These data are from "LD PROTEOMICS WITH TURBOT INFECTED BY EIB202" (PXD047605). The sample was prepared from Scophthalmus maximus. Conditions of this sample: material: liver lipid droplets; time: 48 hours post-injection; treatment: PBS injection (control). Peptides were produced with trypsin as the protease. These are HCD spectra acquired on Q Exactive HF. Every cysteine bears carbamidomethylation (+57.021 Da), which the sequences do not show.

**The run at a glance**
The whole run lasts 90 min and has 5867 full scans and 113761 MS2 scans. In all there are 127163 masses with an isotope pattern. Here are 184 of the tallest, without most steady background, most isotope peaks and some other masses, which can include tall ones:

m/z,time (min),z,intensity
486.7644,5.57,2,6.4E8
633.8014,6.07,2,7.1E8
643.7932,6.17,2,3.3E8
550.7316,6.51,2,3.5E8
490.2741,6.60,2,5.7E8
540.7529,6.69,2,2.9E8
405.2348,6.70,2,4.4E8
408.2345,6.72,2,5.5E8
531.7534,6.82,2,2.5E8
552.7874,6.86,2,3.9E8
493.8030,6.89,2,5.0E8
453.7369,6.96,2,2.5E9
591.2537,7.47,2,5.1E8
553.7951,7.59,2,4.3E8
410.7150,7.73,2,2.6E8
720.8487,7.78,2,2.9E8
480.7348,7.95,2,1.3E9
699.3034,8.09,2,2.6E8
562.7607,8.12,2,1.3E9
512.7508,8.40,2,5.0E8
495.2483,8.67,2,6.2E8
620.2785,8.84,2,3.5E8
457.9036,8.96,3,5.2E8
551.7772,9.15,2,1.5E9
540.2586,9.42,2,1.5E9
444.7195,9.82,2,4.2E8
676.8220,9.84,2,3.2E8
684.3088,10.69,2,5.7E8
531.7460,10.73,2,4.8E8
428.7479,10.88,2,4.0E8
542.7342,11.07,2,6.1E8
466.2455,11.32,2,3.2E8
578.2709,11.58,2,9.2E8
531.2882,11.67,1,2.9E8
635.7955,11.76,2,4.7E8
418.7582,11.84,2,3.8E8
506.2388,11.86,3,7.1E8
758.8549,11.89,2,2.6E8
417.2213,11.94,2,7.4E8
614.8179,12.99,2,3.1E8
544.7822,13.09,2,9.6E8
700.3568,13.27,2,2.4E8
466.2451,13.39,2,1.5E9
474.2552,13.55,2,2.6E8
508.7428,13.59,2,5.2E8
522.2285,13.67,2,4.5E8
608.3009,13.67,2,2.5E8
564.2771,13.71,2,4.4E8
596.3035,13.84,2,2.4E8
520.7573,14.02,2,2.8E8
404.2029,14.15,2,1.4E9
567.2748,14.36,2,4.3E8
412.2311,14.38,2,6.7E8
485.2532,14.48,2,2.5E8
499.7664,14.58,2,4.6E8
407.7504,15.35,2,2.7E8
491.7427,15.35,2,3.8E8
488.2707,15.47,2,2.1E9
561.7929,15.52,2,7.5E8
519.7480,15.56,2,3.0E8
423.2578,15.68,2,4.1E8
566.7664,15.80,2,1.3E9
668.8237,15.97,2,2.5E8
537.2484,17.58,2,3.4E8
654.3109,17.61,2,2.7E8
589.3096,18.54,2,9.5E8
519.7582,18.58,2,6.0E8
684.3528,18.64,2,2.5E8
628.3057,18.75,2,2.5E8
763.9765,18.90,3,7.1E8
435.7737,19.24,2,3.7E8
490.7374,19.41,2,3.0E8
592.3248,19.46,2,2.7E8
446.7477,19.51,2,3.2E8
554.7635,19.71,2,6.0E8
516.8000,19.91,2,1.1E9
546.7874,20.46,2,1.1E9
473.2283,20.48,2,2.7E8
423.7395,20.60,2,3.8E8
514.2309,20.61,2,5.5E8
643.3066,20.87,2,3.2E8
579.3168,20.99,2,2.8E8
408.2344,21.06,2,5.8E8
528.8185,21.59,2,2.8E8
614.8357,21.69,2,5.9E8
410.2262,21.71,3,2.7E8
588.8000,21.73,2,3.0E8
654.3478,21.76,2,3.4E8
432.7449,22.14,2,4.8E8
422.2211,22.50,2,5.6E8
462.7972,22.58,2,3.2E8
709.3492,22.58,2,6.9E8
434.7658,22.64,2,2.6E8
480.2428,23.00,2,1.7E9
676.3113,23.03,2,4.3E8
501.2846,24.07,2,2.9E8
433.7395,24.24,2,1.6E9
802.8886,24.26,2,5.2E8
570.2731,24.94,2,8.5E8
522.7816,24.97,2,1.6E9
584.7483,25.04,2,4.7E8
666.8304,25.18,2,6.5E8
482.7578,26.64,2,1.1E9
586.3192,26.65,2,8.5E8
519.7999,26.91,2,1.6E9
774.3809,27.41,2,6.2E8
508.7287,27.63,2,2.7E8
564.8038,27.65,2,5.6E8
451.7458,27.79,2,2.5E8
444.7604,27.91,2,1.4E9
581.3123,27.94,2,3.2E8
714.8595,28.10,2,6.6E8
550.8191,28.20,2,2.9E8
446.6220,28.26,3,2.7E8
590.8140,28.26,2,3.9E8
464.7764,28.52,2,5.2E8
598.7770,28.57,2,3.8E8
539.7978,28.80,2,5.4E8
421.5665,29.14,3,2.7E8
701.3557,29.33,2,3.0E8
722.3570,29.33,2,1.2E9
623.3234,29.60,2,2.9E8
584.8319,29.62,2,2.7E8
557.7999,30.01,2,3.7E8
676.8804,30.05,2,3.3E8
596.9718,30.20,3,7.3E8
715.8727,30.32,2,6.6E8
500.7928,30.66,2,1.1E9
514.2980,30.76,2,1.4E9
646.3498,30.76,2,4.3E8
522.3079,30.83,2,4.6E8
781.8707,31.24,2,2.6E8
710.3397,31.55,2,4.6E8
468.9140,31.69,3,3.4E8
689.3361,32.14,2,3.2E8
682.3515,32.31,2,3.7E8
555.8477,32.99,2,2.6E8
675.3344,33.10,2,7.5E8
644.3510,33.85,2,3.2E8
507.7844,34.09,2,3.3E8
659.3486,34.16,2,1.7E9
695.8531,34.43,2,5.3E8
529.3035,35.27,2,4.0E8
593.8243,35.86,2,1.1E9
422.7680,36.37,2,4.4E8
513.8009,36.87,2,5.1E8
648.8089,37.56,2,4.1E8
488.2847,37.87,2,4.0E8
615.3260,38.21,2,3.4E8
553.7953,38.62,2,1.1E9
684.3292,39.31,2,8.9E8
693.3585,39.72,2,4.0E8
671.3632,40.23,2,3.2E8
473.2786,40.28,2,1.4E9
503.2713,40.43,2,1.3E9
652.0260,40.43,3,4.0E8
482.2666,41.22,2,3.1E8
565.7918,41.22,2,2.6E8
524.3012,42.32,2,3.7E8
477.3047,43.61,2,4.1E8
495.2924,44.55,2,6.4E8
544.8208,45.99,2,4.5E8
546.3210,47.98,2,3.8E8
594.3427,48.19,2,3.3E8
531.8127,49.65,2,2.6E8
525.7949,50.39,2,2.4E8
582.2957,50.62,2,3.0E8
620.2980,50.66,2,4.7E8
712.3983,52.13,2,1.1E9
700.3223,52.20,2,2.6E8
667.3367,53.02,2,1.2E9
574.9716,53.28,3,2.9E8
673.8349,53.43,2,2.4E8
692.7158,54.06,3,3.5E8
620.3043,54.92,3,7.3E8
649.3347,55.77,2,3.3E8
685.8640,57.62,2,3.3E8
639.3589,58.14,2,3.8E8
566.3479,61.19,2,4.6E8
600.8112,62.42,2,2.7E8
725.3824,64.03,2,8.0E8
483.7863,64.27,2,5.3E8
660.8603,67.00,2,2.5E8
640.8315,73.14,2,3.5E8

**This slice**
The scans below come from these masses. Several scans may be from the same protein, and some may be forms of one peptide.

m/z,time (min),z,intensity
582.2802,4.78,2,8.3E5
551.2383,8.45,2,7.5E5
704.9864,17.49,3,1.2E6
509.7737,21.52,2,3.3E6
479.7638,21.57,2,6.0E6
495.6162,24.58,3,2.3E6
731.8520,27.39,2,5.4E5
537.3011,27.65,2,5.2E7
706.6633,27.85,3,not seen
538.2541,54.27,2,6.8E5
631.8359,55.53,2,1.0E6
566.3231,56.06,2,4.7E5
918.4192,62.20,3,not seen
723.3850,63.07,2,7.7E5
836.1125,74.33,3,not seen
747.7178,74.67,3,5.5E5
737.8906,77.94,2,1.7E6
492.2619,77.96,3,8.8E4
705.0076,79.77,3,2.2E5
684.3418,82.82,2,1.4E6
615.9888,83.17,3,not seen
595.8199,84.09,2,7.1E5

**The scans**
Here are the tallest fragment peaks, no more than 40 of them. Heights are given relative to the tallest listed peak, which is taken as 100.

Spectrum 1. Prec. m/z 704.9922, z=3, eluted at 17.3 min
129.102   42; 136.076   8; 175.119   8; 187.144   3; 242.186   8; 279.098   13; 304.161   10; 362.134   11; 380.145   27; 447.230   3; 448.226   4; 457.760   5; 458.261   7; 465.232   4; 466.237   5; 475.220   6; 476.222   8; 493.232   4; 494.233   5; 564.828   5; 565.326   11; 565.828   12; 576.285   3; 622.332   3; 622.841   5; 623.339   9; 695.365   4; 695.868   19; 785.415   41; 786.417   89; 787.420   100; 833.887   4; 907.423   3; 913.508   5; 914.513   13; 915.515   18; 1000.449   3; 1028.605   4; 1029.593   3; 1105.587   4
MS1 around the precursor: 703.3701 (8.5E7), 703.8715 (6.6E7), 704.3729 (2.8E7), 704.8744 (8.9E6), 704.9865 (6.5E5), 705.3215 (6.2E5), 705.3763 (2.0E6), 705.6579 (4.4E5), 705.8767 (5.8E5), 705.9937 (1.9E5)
Plausible peptides:
* LGEM[Oxidation]WNSTAAEDKQPYEK - 0.60
From: HMG box domain-containing protein (F2P81_009058, A0A6A4T5U0), if the peptide is right
Fragment annotation:
129.102 y1-H2O
136.076 Y immonium
833.887 y14²⁺
907.423 y15²⁺
1000.449 y17²⁺

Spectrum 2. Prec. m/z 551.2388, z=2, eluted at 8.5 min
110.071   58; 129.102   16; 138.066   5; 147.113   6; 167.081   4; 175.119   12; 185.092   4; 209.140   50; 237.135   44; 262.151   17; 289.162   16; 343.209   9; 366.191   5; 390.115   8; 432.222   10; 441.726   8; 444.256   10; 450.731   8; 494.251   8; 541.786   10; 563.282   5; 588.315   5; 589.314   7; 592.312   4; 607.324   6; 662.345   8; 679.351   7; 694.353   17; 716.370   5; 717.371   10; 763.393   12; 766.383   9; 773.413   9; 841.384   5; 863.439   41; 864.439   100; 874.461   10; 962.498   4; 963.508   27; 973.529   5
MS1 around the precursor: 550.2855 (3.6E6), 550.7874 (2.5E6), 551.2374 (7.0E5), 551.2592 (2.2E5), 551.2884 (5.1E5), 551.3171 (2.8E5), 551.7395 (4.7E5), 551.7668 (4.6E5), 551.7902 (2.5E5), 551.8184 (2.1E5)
Plausible peptides:
* EMM[Oxidation]SYTPAR - 0.90
From: HMG box domain-containing protein (F2P81_009058, A0A6A4T5U0)
Fragment annotation:
175.119 y1
343.209 y3
390.115 b3-H2O
444.256 y4
589.314 y5-H2O
607.324 y5
694.353 y6
841.384 y7

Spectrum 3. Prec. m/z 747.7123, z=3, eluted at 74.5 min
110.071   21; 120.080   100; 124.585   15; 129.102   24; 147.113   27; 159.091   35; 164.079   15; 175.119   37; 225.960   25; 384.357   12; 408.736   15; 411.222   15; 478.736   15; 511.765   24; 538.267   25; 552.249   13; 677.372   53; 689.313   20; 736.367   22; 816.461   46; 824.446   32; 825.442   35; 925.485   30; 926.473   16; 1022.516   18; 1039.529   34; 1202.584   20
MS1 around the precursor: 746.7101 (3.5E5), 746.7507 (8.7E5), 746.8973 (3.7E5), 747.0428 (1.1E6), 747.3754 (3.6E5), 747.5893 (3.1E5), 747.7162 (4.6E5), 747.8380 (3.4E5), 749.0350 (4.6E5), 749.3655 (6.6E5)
Plausible peptides:
* KHM[Oxidation]DLLDSFVNTFGFQGLR - 0.90
From: Golgi-specific brefeldin A-resistance guanine nucleotide exchange factor 1 (gbf1, A0A8D3CSE1)
Fragment annotation:
110.071 H immonium
120.080 F immonium
175.119 y1
677.372 y6
824.446 y7
925.485 y8
1022.516 y9-NH3
1039.529 y9
1202.584 b10

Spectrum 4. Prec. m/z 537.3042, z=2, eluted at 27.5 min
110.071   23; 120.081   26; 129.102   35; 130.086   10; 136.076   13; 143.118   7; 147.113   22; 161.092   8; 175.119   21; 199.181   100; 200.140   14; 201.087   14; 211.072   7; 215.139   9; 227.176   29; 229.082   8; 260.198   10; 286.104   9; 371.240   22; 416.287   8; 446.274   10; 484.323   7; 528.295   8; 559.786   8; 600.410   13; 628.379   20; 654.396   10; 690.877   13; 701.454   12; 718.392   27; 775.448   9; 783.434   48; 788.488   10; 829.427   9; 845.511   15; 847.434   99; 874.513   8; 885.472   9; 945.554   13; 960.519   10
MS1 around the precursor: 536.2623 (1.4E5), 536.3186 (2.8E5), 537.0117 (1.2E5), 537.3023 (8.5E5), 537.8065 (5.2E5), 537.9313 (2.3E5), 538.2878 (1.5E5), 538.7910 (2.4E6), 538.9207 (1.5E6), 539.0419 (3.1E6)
Plausible peptides:
* LIESM[Oxidation]IPVR - 0.95
From: Protein YIPF3 (F2P81_020677, A0A2U9CE12)
Fragment annotation:
175.119 y1
199.181 a2
227.176 b2
371.240 y3
484.323 y4
528.295 precursor-H2O²⁺
654.396 y6-CH4SO
718.392 y6
783.434 y7-CH4SO
829.427 y7-H2O
847.434 y7
960.519 y8

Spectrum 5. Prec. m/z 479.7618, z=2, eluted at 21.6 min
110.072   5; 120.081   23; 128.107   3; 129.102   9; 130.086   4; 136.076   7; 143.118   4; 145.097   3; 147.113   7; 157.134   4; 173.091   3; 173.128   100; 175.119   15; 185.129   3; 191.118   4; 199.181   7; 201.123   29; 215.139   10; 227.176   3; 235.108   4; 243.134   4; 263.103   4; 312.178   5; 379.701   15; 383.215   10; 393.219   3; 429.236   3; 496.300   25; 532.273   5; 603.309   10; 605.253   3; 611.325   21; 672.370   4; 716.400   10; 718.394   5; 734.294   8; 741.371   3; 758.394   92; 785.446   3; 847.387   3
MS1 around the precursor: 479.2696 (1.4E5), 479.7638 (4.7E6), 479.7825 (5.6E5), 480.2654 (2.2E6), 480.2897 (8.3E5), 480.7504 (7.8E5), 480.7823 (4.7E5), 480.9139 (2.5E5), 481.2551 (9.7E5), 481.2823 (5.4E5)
Plausible peptides:
* TVFDLAHR - 0.90
From: Golgi-specific brefeldin A-resistance guanine nucleotide exchange factor 1 (gbf1, A0A8D3CSE1)
Fragment annotation:
110.072 H immonium
120.081 F immonium
157.134 LA-CO internal
173.128 a2
175.119 y1
185.129 LA internal
201.123 b2
235.108 FD-CO internal
263.103 FD internal
312.178 y2
379.701 y6²⁺
383.215 y3
429.236 y7²⁺
496.300 y4
611.325 y5
741.371 y6-NH3
758.394 y6

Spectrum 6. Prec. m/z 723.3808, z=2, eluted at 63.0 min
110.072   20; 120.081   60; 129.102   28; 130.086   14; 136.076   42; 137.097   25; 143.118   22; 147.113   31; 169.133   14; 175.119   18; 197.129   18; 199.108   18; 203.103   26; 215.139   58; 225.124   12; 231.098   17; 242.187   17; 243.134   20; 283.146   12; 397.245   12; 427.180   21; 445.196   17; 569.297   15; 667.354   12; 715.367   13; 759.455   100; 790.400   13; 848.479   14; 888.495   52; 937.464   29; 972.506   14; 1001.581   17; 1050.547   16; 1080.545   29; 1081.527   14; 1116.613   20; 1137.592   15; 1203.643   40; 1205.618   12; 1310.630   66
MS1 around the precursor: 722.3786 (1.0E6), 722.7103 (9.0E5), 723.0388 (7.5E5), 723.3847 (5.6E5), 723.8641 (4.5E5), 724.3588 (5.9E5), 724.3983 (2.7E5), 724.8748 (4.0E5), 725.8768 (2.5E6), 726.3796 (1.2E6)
Plausible peptides:
* ELSDIEPNLFLR - 0.90
From: Golgi-specific brefeldin A-resistance guanine nucleotide exchange factor 1 (gbf1, A0A8D3CSE1)
Fragment annotation:
120.081 F immonium
175.119 y1
215.139 a2
225.124 b2-H2O
243.134 b2
427.180 b4-H2O
445.196 b4
759.455 y6
888.495 y7
1001.581 y8
1116.613 y9
1203.643 y10

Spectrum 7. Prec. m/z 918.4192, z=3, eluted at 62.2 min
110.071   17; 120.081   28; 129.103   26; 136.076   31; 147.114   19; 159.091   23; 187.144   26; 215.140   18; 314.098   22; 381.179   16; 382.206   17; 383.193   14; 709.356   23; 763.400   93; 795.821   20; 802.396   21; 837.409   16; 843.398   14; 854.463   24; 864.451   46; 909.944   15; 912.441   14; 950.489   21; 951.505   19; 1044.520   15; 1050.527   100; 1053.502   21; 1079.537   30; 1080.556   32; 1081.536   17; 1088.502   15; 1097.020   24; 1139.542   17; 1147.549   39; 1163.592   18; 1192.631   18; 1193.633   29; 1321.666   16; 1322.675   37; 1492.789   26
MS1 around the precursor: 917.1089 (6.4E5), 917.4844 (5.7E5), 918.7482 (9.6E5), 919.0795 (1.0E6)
Plausible peptides: unidentified

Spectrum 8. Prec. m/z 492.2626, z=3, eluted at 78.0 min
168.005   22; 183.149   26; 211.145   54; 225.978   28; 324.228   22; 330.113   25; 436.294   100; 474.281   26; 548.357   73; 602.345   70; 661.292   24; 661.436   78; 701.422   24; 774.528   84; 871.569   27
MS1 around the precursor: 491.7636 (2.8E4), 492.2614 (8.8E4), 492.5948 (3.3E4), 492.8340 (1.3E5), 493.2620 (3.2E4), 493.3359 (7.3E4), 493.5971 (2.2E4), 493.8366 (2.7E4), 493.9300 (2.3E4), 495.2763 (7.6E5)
Plausible peptides:
* EM[Oxidation]ALEALVQLWR - 0.90
From: Golgi-specific brefeldin A-resistance guanine nucleotide exchange factor 1 (gbf1, A0A8D3CSE1)
Fragment annotation:
330.113 b3-H2O
474.281 y3
602.345 y4
661.292 b6
701.422 y5

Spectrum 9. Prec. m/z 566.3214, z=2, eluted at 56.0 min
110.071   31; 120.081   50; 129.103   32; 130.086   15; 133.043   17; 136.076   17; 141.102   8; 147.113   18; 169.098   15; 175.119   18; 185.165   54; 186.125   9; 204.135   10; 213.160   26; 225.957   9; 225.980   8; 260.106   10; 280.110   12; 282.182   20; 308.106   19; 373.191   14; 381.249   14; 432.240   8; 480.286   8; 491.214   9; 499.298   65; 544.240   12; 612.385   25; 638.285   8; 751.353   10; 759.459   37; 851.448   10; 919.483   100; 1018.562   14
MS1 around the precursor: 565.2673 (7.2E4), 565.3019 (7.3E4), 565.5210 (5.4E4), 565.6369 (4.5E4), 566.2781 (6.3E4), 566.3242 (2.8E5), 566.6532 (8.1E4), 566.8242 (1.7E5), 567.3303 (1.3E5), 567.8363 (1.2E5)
Plausible peptides:
* IVCFLPNLR - 0.99
From: Golgi-specific brefeldin A-resistance guanine nucleotide exchange factor 1 (gbf1, A0A8D3CSE1)
Fragment annotation:
120.081 F immonium
133.043 C(cam) immonium
175.119 y1
185.165 a2
213.160 b2
260.106 VC internal
280.110 CF-CO internal
308.106 CF internal
373.191 b3
499.298 y4
612.385 y5
759.459 y6
919.483 y7

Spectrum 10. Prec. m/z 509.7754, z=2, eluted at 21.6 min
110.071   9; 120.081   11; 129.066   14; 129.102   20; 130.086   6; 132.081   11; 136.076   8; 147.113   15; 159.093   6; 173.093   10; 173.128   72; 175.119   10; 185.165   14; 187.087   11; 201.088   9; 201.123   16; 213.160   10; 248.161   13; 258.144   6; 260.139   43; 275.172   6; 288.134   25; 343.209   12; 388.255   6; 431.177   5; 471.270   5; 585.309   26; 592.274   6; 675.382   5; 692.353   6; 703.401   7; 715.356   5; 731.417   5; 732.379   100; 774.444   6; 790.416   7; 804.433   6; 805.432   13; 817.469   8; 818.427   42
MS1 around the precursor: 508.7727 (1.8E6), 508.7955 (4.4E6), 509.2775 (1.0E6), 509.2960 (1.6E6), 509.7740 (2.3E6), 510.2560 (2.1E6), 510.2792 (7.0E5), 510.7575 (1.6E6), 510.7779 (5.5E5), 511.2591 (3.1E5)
Plausible peptides:
* SLDDSIIQK - 0.99
From: Golgi-specific brefeldin A-resistance guanine nucleotide exchange factor 1 (gbf1, A0A8D3CSE1)
Fragment annotation:
129.102 y1-H2O
130.086 y1-NH3
147.113 y1
173.128 a2
201.123 b2
258.144 y2-NH3
275.172 y2
388.255 y3
431.177 b4
703.401 y6
818.427 y7

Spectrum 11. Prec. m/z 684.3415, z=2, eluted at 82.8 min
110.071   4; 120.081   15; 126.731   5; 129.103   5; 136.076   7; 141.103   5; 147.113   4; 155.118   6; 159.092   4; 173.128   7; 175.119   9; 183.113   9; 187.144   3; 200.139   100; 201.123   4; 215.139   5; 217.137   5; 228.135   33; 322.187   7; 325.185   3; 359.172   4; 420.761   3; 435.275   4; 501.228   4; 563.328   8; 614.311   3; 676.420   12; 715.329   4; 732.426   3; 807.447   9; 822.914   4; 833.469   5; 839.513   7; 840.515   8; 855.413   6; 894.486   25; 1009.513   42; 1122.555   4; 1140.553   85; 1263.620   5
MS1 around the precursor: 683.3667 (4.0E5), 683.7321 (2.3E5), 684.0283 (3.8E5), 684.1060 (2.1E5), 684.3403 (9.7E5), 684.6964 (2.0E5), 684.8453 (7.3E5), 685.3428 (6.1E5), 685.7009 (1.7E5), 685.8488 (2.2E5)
Plausible peptides:
* NIMDSMLQLFR - 0.99
From: Golgi-specific brefeldin A-resistance guanine nucleotide exchange factor 1 (gbf1, A0A8D3CSE1)
Fragment annotation:
120.081 F immonium
175.119 y1
200.139 a2
228.135 b2
322.187 y2
359.172 b3
435.275 y3
563.328 y4
676.420 y5
807.447 y6
894.486 y7
1009.513 y8
1122.555 y9-H2O
1140.553 y9

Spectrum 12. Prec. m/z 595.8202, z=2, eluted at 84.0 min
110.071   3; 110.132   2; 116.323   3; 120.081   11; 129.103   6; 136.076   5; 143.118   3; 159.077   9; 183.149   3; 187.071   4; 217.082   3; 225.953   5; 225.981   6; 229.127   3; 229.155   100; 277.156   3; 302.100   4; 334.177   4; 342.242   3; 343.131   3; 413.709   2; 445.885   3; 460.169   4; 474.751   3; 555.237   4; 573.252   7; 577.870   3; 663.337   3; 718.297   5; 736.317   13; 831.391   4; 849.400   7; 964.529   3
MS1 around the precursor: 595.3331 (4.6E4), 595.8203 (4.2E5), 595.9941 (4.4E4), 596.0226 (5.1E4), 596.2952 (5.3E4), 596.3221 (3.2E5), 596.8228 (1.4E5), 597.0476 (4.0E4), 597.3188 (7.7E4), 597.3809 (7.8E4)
Plausible peptides:
* LANCNYILPL - 0.65
From: Phospholipid phosphatase 5 (PLPP5, A0A2U9BT43), if the peptide is right
Fragment annotation:
136.076 Y immonium
229.155 y2
277.156 YI internal
342.242 y3
555.237 b5-H2O
573.252 b5
718.297 b6-H2O
736.317 b6
831.391 b7-H2O
849.400 b7

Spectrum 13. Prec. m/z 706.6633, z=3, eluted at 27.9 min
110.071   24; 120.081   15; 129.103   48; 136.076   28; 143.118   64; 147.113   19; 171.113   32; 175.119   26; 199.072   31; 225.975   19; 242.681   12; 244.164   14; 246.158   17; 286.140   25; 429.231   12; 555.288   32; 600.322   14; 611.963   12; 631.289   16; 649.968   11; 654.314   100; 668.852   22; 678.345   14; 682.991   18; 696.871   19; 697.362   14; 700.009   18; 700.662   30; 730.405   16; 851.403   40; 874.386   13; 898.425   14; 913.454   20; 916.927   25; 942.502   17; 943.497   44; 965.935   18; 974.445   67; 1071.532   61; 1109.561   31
Plausible peptides:
* AVDMSYDHKPEDELELAR - 0.99
From: Protein phosphatase 1G (ppm1g, A0A2U9BCM6)
Fragment annotation:
110.071 H immonium
136.076 Y immonium
143.118 a2
171.113 b2
175.119 y1
246.158 y2
286.140 b3
600.322 y10²⁺
649.968 y16³⁺
668.852 y11²⁺
682.991 y17³⁺
700.662 precursor-H2O³⁺
730.405 y6
851.403 y14²⁺
916.927 y15²⁺
965.935 y16-NH3²⁺
974.445 y16²⁺
1071.532 y9

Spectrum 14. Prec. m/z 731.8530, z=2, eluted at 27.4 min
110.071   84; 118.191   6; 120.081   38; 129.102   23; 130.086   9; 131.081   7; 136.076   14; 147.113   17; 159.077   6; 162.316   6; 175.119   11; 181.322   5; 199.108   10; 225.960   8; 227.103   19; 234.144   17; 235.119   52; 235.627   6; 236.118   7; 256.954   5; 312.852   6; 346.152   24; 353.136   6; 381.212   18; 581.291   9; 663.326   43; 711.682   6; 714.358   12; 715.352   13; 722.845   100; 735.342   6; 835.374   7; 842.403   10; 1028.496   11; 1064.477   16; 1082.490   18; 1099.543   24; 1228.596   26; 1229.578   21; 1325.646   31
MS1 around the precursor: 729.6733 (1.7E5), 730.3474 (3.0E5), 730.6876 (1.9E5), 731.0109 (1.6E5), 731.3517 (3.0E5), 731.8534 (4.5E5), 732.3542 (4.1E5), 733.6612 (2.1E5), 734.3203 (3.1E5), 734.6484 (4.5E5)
Plausible peptides:
* HPEASVNFAEFSK - 0.99
From: HMG box domain-containing protein (F2P81_009058, A0A6A4T5U0)
Fragment annotation:
110.071 H immonium
120.081 F immonium
129.102 y1-H2O
130.086 y1-NH3
131.081 AS-CO internal
147.113 y1
159.077 AS internal
199.108 PE-CO internal
227.103 PE internal
234.144 y2
235.119 b2
346.152 b3-H2O
381.212 y3
581.291 y5
663.326 y12²⁺
722.845 precursor-H2O²⁺
735.342 b7
842.403 y7
1028.496 y9
1064.477 b10-H2O
1082.490 b10
1099.543 y10
1228.596 y11
1325.646 y12

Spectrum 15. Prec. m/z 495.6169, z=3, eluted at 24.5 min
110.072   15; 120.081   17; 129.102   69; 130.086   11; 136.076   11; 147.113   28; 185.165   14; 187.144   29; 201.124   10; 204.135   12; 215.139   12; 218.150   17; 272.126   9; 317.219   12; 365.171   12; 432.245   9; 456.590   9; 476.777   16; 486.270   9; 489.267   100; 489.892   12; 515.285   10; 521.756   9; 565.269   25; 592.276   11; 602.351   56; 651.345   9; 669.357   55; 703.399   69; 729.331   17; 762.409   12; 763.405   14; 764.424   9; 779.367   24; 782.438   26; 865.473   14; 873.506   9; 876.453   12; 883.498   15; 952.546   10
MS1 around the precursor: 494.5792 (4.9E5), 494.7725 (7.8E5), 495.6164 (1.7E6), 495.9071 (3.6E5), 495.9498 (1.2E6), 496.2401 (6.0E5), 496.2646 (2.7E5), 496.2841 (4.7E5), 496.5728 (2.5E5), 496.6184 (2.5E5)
Plausible peptides:
* VKGETPGLTIGDVAK - 0.99
From: HMG box domain-containing protein (F2P81_009058, A0A6A4T5U0)
Fragment annotation:
129.102 y1-H2O
130.086 y1-NH3
147.113 y1
187.144 LT-CO internal
201.124 y2-NH3
215.139 LT internal
218.150 y2
272.126 GDV internal
317.219 y3
432.245 y4
476.777 y10-H2O²⁺
489.267 y5
515.285 b5
602.351 y6
651.345 b7-H2O
669.357 b7
703.399 y7
764.424 b8-H2O
782.438 b8
865.473 b9-H2O
873.506 y9
952.546 y10-H2O

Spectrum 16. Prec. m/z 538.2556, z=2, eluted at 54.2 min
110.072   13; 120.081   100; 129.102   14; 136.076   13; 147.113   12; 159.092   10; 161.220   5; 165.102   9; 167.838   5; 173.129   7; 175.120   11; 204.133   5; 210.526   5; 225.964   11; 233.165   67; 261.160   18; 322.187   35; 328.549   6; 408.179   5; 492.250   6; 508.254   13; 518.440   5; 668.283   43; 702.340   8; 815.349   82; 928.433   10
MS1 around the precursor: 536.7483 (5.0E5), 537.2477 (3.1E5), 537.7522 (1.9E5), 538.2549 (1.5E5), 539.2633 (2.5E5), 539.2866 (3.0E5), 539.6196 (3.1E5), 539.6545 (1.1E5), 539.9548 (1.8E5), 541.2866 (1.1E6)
Plausible peptides:
* FLFCADFR - 0.50
* FIFCADFR - 0.50
Leucine and isoleucine cannot be told apart here.
From: HMG box domain-containing protein (F2P81_009058, A0A6A4T5U0)
Fragment annotation for the first candidate:
120.081 F immonium
175.120 y1
233.165 a2
261.160 b2
322.187 y2
408.179 y6²⁺
508.254 y4
668.283 y5
815.349 y6
928.433 y7

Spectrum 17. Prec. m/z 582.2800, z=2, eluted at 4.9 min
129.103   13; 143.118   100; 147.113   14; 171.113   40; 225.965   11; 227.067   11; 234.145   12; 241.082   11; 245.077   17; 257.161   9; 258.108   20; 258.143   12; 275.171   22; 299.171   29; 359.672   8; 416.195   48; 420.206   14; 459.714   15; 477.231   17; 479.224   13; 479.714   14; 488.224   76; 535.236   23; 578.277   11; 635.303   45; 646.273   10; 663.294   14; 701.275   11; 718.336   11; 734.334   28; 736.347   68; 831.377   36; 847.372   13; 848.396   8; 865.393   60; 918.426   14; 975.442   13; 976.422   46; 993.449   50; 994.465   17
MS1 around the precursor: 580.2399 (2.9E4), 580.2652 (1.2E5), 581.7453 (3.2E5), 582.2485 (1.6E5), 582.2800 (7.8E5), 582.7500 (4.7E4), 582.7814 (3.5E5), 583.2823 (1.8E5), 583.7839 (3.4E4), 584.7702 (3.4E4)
Plausible peptides:
* AVQETGTSDQK - 0.99
From: CR032 protein (F2P81_016125, A0A6A4SI51)
Fragment annotation:
129.103 y1-H2O
143.118 a2
147.113 y1
171.113 b2
257.161 y2-H2O
258.108 QE internal
258.143 y2-NH3
275.171 y2
299.171 b3
359.672 y7-H2O²⁺
477.231 y4
488.224 y9-H2O²⁺
578.277 y5
635.303 y6
718.336 y7-H2O
736.347 y7
847.372 y8-H2O
865.393 y8
975.442 y9-H2O
976.422 y9-NH3
993.449 y9

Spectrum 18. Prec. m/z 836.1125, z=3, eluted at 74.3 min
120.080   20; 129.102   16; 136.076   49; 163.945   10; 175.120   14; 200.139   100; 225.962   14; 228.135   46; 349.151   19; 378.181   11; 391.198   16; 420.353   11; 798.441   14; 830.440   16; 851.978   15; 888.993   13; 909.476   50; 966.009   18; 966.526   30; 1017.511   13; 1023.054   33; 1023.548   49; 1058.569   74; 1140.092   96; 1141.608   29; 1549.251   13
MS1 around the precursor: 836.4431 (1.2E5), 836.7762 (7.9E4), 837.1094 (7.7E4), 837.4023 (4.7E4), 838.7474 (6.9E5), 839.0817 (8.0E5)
Plausible peptides:
* NLYANIDILRPYFDVEPAQVR - 0.90
From: Protein YIPF3 (F2P81_020677, A0A2U9CE12)
Fragment annotation:
120.080 F immonium
136.076 Y immonium
175.120 y1
200.139 a2
228.135 b2
349.151 YAN internal
391.198 b3
798.441 y7
830.440 precursor-NH3³⁺
851.978 y14²⁺
909.476 y15²⁺
966.009 y16²⁺
1017.511 b17²⁺
1023.054 y17²⁺
1023.548 y17²⁺ M+1
1058.569 y18²⁺
1140.092 y19²⁺

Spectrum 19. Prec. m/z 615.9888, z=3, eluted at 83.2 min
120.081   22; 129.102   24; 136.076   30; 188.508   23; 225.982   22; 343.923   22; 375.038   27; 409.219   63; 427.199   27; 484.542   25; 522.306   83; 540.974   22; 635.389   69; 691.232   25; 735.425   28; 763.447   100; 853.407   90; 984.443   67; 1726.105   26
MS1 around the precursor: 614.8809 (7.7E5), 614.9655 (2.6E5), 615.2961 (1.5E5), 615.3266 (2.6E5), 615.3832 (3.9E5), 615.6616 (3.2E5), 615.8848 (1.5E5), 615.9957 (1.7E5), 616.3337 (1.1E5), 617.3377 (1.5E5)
Plausible peptides:
* SAEHTLVDMVQLLFSR - 0.90
From: Golgi-specific brefeldin A-resistance guanine nucleotide exchange factor 1 (gbf1, A0A8D3CSE1)
Fragment annotation:
120.081 F immonium
409.219 y3
522.306 y4
635.389 y5
763.447 y6
853.407 b8
984.443 b9

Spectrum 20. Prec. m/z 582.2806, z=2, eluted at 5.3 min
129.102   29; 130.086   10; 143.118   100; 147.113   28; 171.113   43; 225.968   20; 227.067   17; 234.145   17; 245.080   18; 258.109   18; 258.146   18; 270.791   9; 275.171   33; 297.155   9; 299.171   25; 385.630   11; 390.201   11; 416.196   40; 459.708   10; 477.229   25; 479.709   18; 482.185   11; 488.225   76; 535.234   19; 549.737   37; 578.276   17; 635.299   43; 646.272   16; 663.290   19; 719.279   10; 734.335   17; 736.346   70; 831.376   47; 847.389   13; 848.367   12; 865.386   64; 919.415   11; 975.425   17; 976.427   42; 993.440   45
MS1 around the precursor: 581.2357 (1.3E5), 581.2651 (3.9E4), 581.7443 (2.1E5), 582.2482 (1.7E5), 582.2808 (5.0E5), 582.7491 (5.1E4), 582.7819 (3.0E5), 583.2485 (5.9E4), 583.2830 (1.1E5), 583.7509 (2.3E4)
The same precursor as scan 17 and at about the same time. Recurring here: that scan's y1, y2, y4, y5, y6, y7, y8 and y9.
Plausible peptides:
* AVQETGTSDQK - 0.99
From: CR032 protein (F2P81_016125, A0A6A4SI51)
Fragment annotation:
129.102 y1-H2O
130.086 y1-NH3
143.118 a2
147.113 y1
171.113 b2
258.109 QE internal
258.146 y2-NH3
275.171 y2
299.171 b3
390.201 y3
477.229 y4
488.225 y9-H2O²⁺
578.276 y5
635.299 y6
736.346 y7
848.367 y8-NH3
865.386 y8
975.425 y9-H2O
976.427 y9-NH3
993.440 y9

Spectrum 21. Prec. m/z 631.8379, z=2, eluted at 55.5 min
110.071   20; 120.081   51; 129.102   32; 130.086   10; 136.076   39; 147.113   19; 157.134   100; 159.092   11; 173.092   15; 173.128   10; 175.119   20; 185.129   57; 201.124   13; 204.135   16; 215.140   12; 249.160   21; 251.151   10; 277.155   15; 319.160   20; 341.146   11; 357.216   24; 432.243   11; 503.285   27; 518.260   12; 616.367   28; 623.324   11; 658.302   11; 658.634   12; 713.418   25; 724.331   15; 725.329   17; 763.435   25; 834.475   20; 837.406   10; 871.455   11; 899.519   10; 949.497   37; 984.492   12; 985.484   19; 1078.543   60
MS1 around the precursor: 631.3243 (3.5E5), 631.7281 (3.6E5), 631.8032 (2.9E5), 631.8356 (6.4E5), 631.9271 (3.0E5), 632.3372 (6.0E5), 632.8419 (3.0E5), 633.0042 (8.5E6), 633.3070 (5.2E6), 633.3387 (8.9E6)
Plausible peptides:
* ALEDAFLAIDGK - 0.99
From: Protein phosphatase 1G (ppm1g, A0A2U9BCM6)
Fragment annotation:
120.081 F immonium
129.102 y1-H2O
130.086 y1-NH3
147.113 y1
157.134 a2
185.129 b2
204.135 y2
319.160 y3
432.243 y4
503.285 y5
616.367 y6
623.324 precursor-NH3²⁺
763.435 y7
834.475 y8
949.497 y9
1078.543 y10

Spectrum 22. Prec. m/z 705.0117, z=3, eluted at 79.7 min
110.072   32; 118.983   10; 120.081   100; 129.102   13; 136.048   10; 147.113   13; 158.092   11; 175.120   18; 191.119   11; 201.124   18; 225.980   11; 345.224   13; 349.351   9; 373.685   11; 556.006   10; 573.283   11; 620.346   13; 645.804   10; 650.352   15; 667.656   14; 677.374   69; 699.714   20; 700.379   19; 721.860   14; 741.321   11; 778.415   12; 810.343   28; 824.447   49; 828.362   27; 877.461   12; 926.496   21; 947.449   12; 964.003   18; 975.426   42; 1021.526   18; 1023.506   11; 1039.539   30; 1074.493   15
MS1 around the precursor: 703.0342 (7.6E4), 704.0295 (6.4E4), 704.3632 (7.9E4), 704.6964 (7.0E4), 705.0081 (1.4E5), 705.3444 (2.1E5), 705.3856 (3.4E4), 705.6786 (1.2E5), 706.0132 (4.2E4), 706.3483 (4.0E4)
Against scan 3, this peptide measures about 128.10 Da lighter. Shared peaks include scan 3's y1, y6, y7 and y9. Moved by the same mass: scan 3's b10 to 1074.493 (b9 here).
Plausible peptides:
* HM[Oxidation]DLLDSFVNTFGFQGLR - 0.99
From: Golgi-specific brefeldin A-resistance guanine nucleotide exchange factor 1 (gbf1, A0A8D3CSE1)
Fragment annotation:
110.072 H immonium
120.081 F immonium
158.092 y1-NH3
175.120 y1
345.224 y3
620.346 y5
677.374 y6
741.321 b6
810.343 b7-H2O
824.447 y7
828.362 b7
975.426 b8
1021.526 y9-H2O
1039.539 y9
1074.493 b9

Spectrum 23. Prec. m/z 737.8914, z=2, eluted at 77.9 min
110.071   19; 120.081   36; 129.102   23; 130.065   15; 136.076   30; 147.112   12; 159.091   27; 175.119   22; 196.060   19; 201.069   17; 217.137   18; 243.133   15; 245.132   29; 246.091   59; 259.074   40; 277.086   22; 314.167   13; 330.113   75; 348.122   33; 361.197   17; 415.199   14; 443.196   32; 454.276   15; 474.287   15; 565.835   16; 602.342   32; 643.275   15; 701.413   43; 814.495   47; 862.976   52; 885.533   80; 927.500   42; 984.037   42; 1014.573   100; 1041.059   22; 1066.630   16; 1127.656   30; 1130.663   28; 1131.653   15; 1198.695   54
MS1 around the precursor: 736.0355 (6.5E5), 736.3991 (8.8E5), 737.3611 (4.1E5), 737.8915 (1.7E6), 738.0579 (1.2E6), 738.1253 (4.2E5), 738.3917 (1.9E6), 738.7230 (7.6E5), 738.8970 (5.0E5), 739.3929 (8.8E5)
The same neutral mass as scan 8, in a different charge state and at about the same time. Recurring here: scan 8's y3, y4 and y5.
Plausible peptides:
* EM[Oxidation]ALEALVQLWR - 0.99
From: Golgi-specific brefeldin A-resistance guanine nucleotide exchange factor 1 (gbf1, A0A8D3CSE1)
Fragment annotation:
159.091 W immonium
175.119 y1
243.133 LE internal
259.074 b2-H2O
277.086 b2
330.113 b3-H2O
348.122 b3
361.197 y2
443.196 b4-H2O
474.287 y3
602.342 y4
643.275 b6-H2O
701.413 y5
814.495 y6
885.533 y7
1014.573 y8
1127.656 y9
1198.695 y10

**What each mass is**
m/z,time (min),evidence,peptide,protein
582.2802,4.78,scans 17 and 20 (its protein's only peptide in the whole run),AVQETGTSDQK,CR032 protein (A0A6A4SI51) (rests on one peptide)
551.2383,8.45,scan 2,EMM[Oxidation]SYTPAR,HMG box domain-containing protein (A0A6A4T5U0)
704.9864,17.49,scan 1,LGEM[Oxidation]WNSTAAEDKQPYEK (uncertain),"HMG box domain-containing protein (A0A6A4T5U0), if the peptide is right"
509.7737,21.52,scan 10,SLDDSIIQK,gbf1
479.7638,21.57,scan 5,TVFDLAHR,gbf1
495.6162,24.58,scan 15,VKGETPGLTIGDVAK,HMG box domain-containing protein (A0A6A4T5U0)
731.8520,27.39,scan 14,HPEASVNFAEFSK,HMG box domain-containing protein (A0A6A4T5U0)
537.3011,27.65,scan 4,LIESM[Oxidation]IPVR,Protein YIPF3 (A0A2U9CE12)
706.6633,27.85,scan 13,AVDMSYDHKPEDELELAR,ppm1g
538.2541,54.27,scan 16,FLFCADFR (I or L uncertain),HMG box domain-containing protein (A0A6A4T5U0)
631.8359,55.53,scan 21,ALEDAFLAIDGK,ppm1g
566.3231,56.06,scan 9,IVCFLPNLR,gbf1
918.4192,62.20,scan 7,unknown,-
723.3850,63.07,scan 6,ELSDIEPNLFLR,gbf1
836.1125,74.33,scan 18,NLYANIDILRPYFDVEPAQVR,Protein YIPF3 (A0A2U9CE12)
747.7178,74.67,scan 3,KHM[Oxidation]DLLDSFVNTFGFQGLR,gbf1
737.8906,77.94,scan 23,EM[Oxidation]ALEALVQLWR,gbf1
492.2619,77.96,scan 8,EM[Oxidation]ALEALVQLWR,gbf1
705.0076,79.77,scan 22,HM[Oxidation]DLLDSFVNTFGFQGLR,gbf1
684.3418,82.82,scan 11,NIMDSMLQLFR,gbf1
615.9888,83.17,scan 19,SAEHTLVDMVQLLFSR,gbf1
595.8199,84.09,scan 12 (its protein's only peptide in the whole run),LANCNYILPL (uncertain),"PLPP5, if the peptide is right (rests on one peptide)"

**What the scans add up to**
- Scans 2, 14, 15 and 16: 4 peptides of HMG box domain-containing protein (F2P81_009058, A0A6A4T5U0). These scans cover residues 111-123, 154-162, 183-190 and 193-207 of its 246 residues. Scan 1 may belong here too.
- Scans 3, 5, 6, 8, 9, 10, 11, 19, 22 and 23: 9 peptides of Golgi-specific brefeldin A-resistance guanine nucleotide exchange factor 1 (gbf1, A0A8D3CSE1). These scans cover residues 55-66, 180-195, 530-541, 750-768, 936-944, 1002-1009, 1020-1030 and 1702-1710 of its 1860 residues.
- Scans 4 and 18: 2 peptides of Protein YIPF3 (F2P81_020677, A0A2U9CE12). These scans cover residues 107-127 and 130-138 of its 337 residues.
- Scans 13 and 21: 2 peptides of Protein phosphatase 1G (ppm1g, A0A2U9BCM6). These scans cover residues 90-101 and 380-397 of its 563 residues.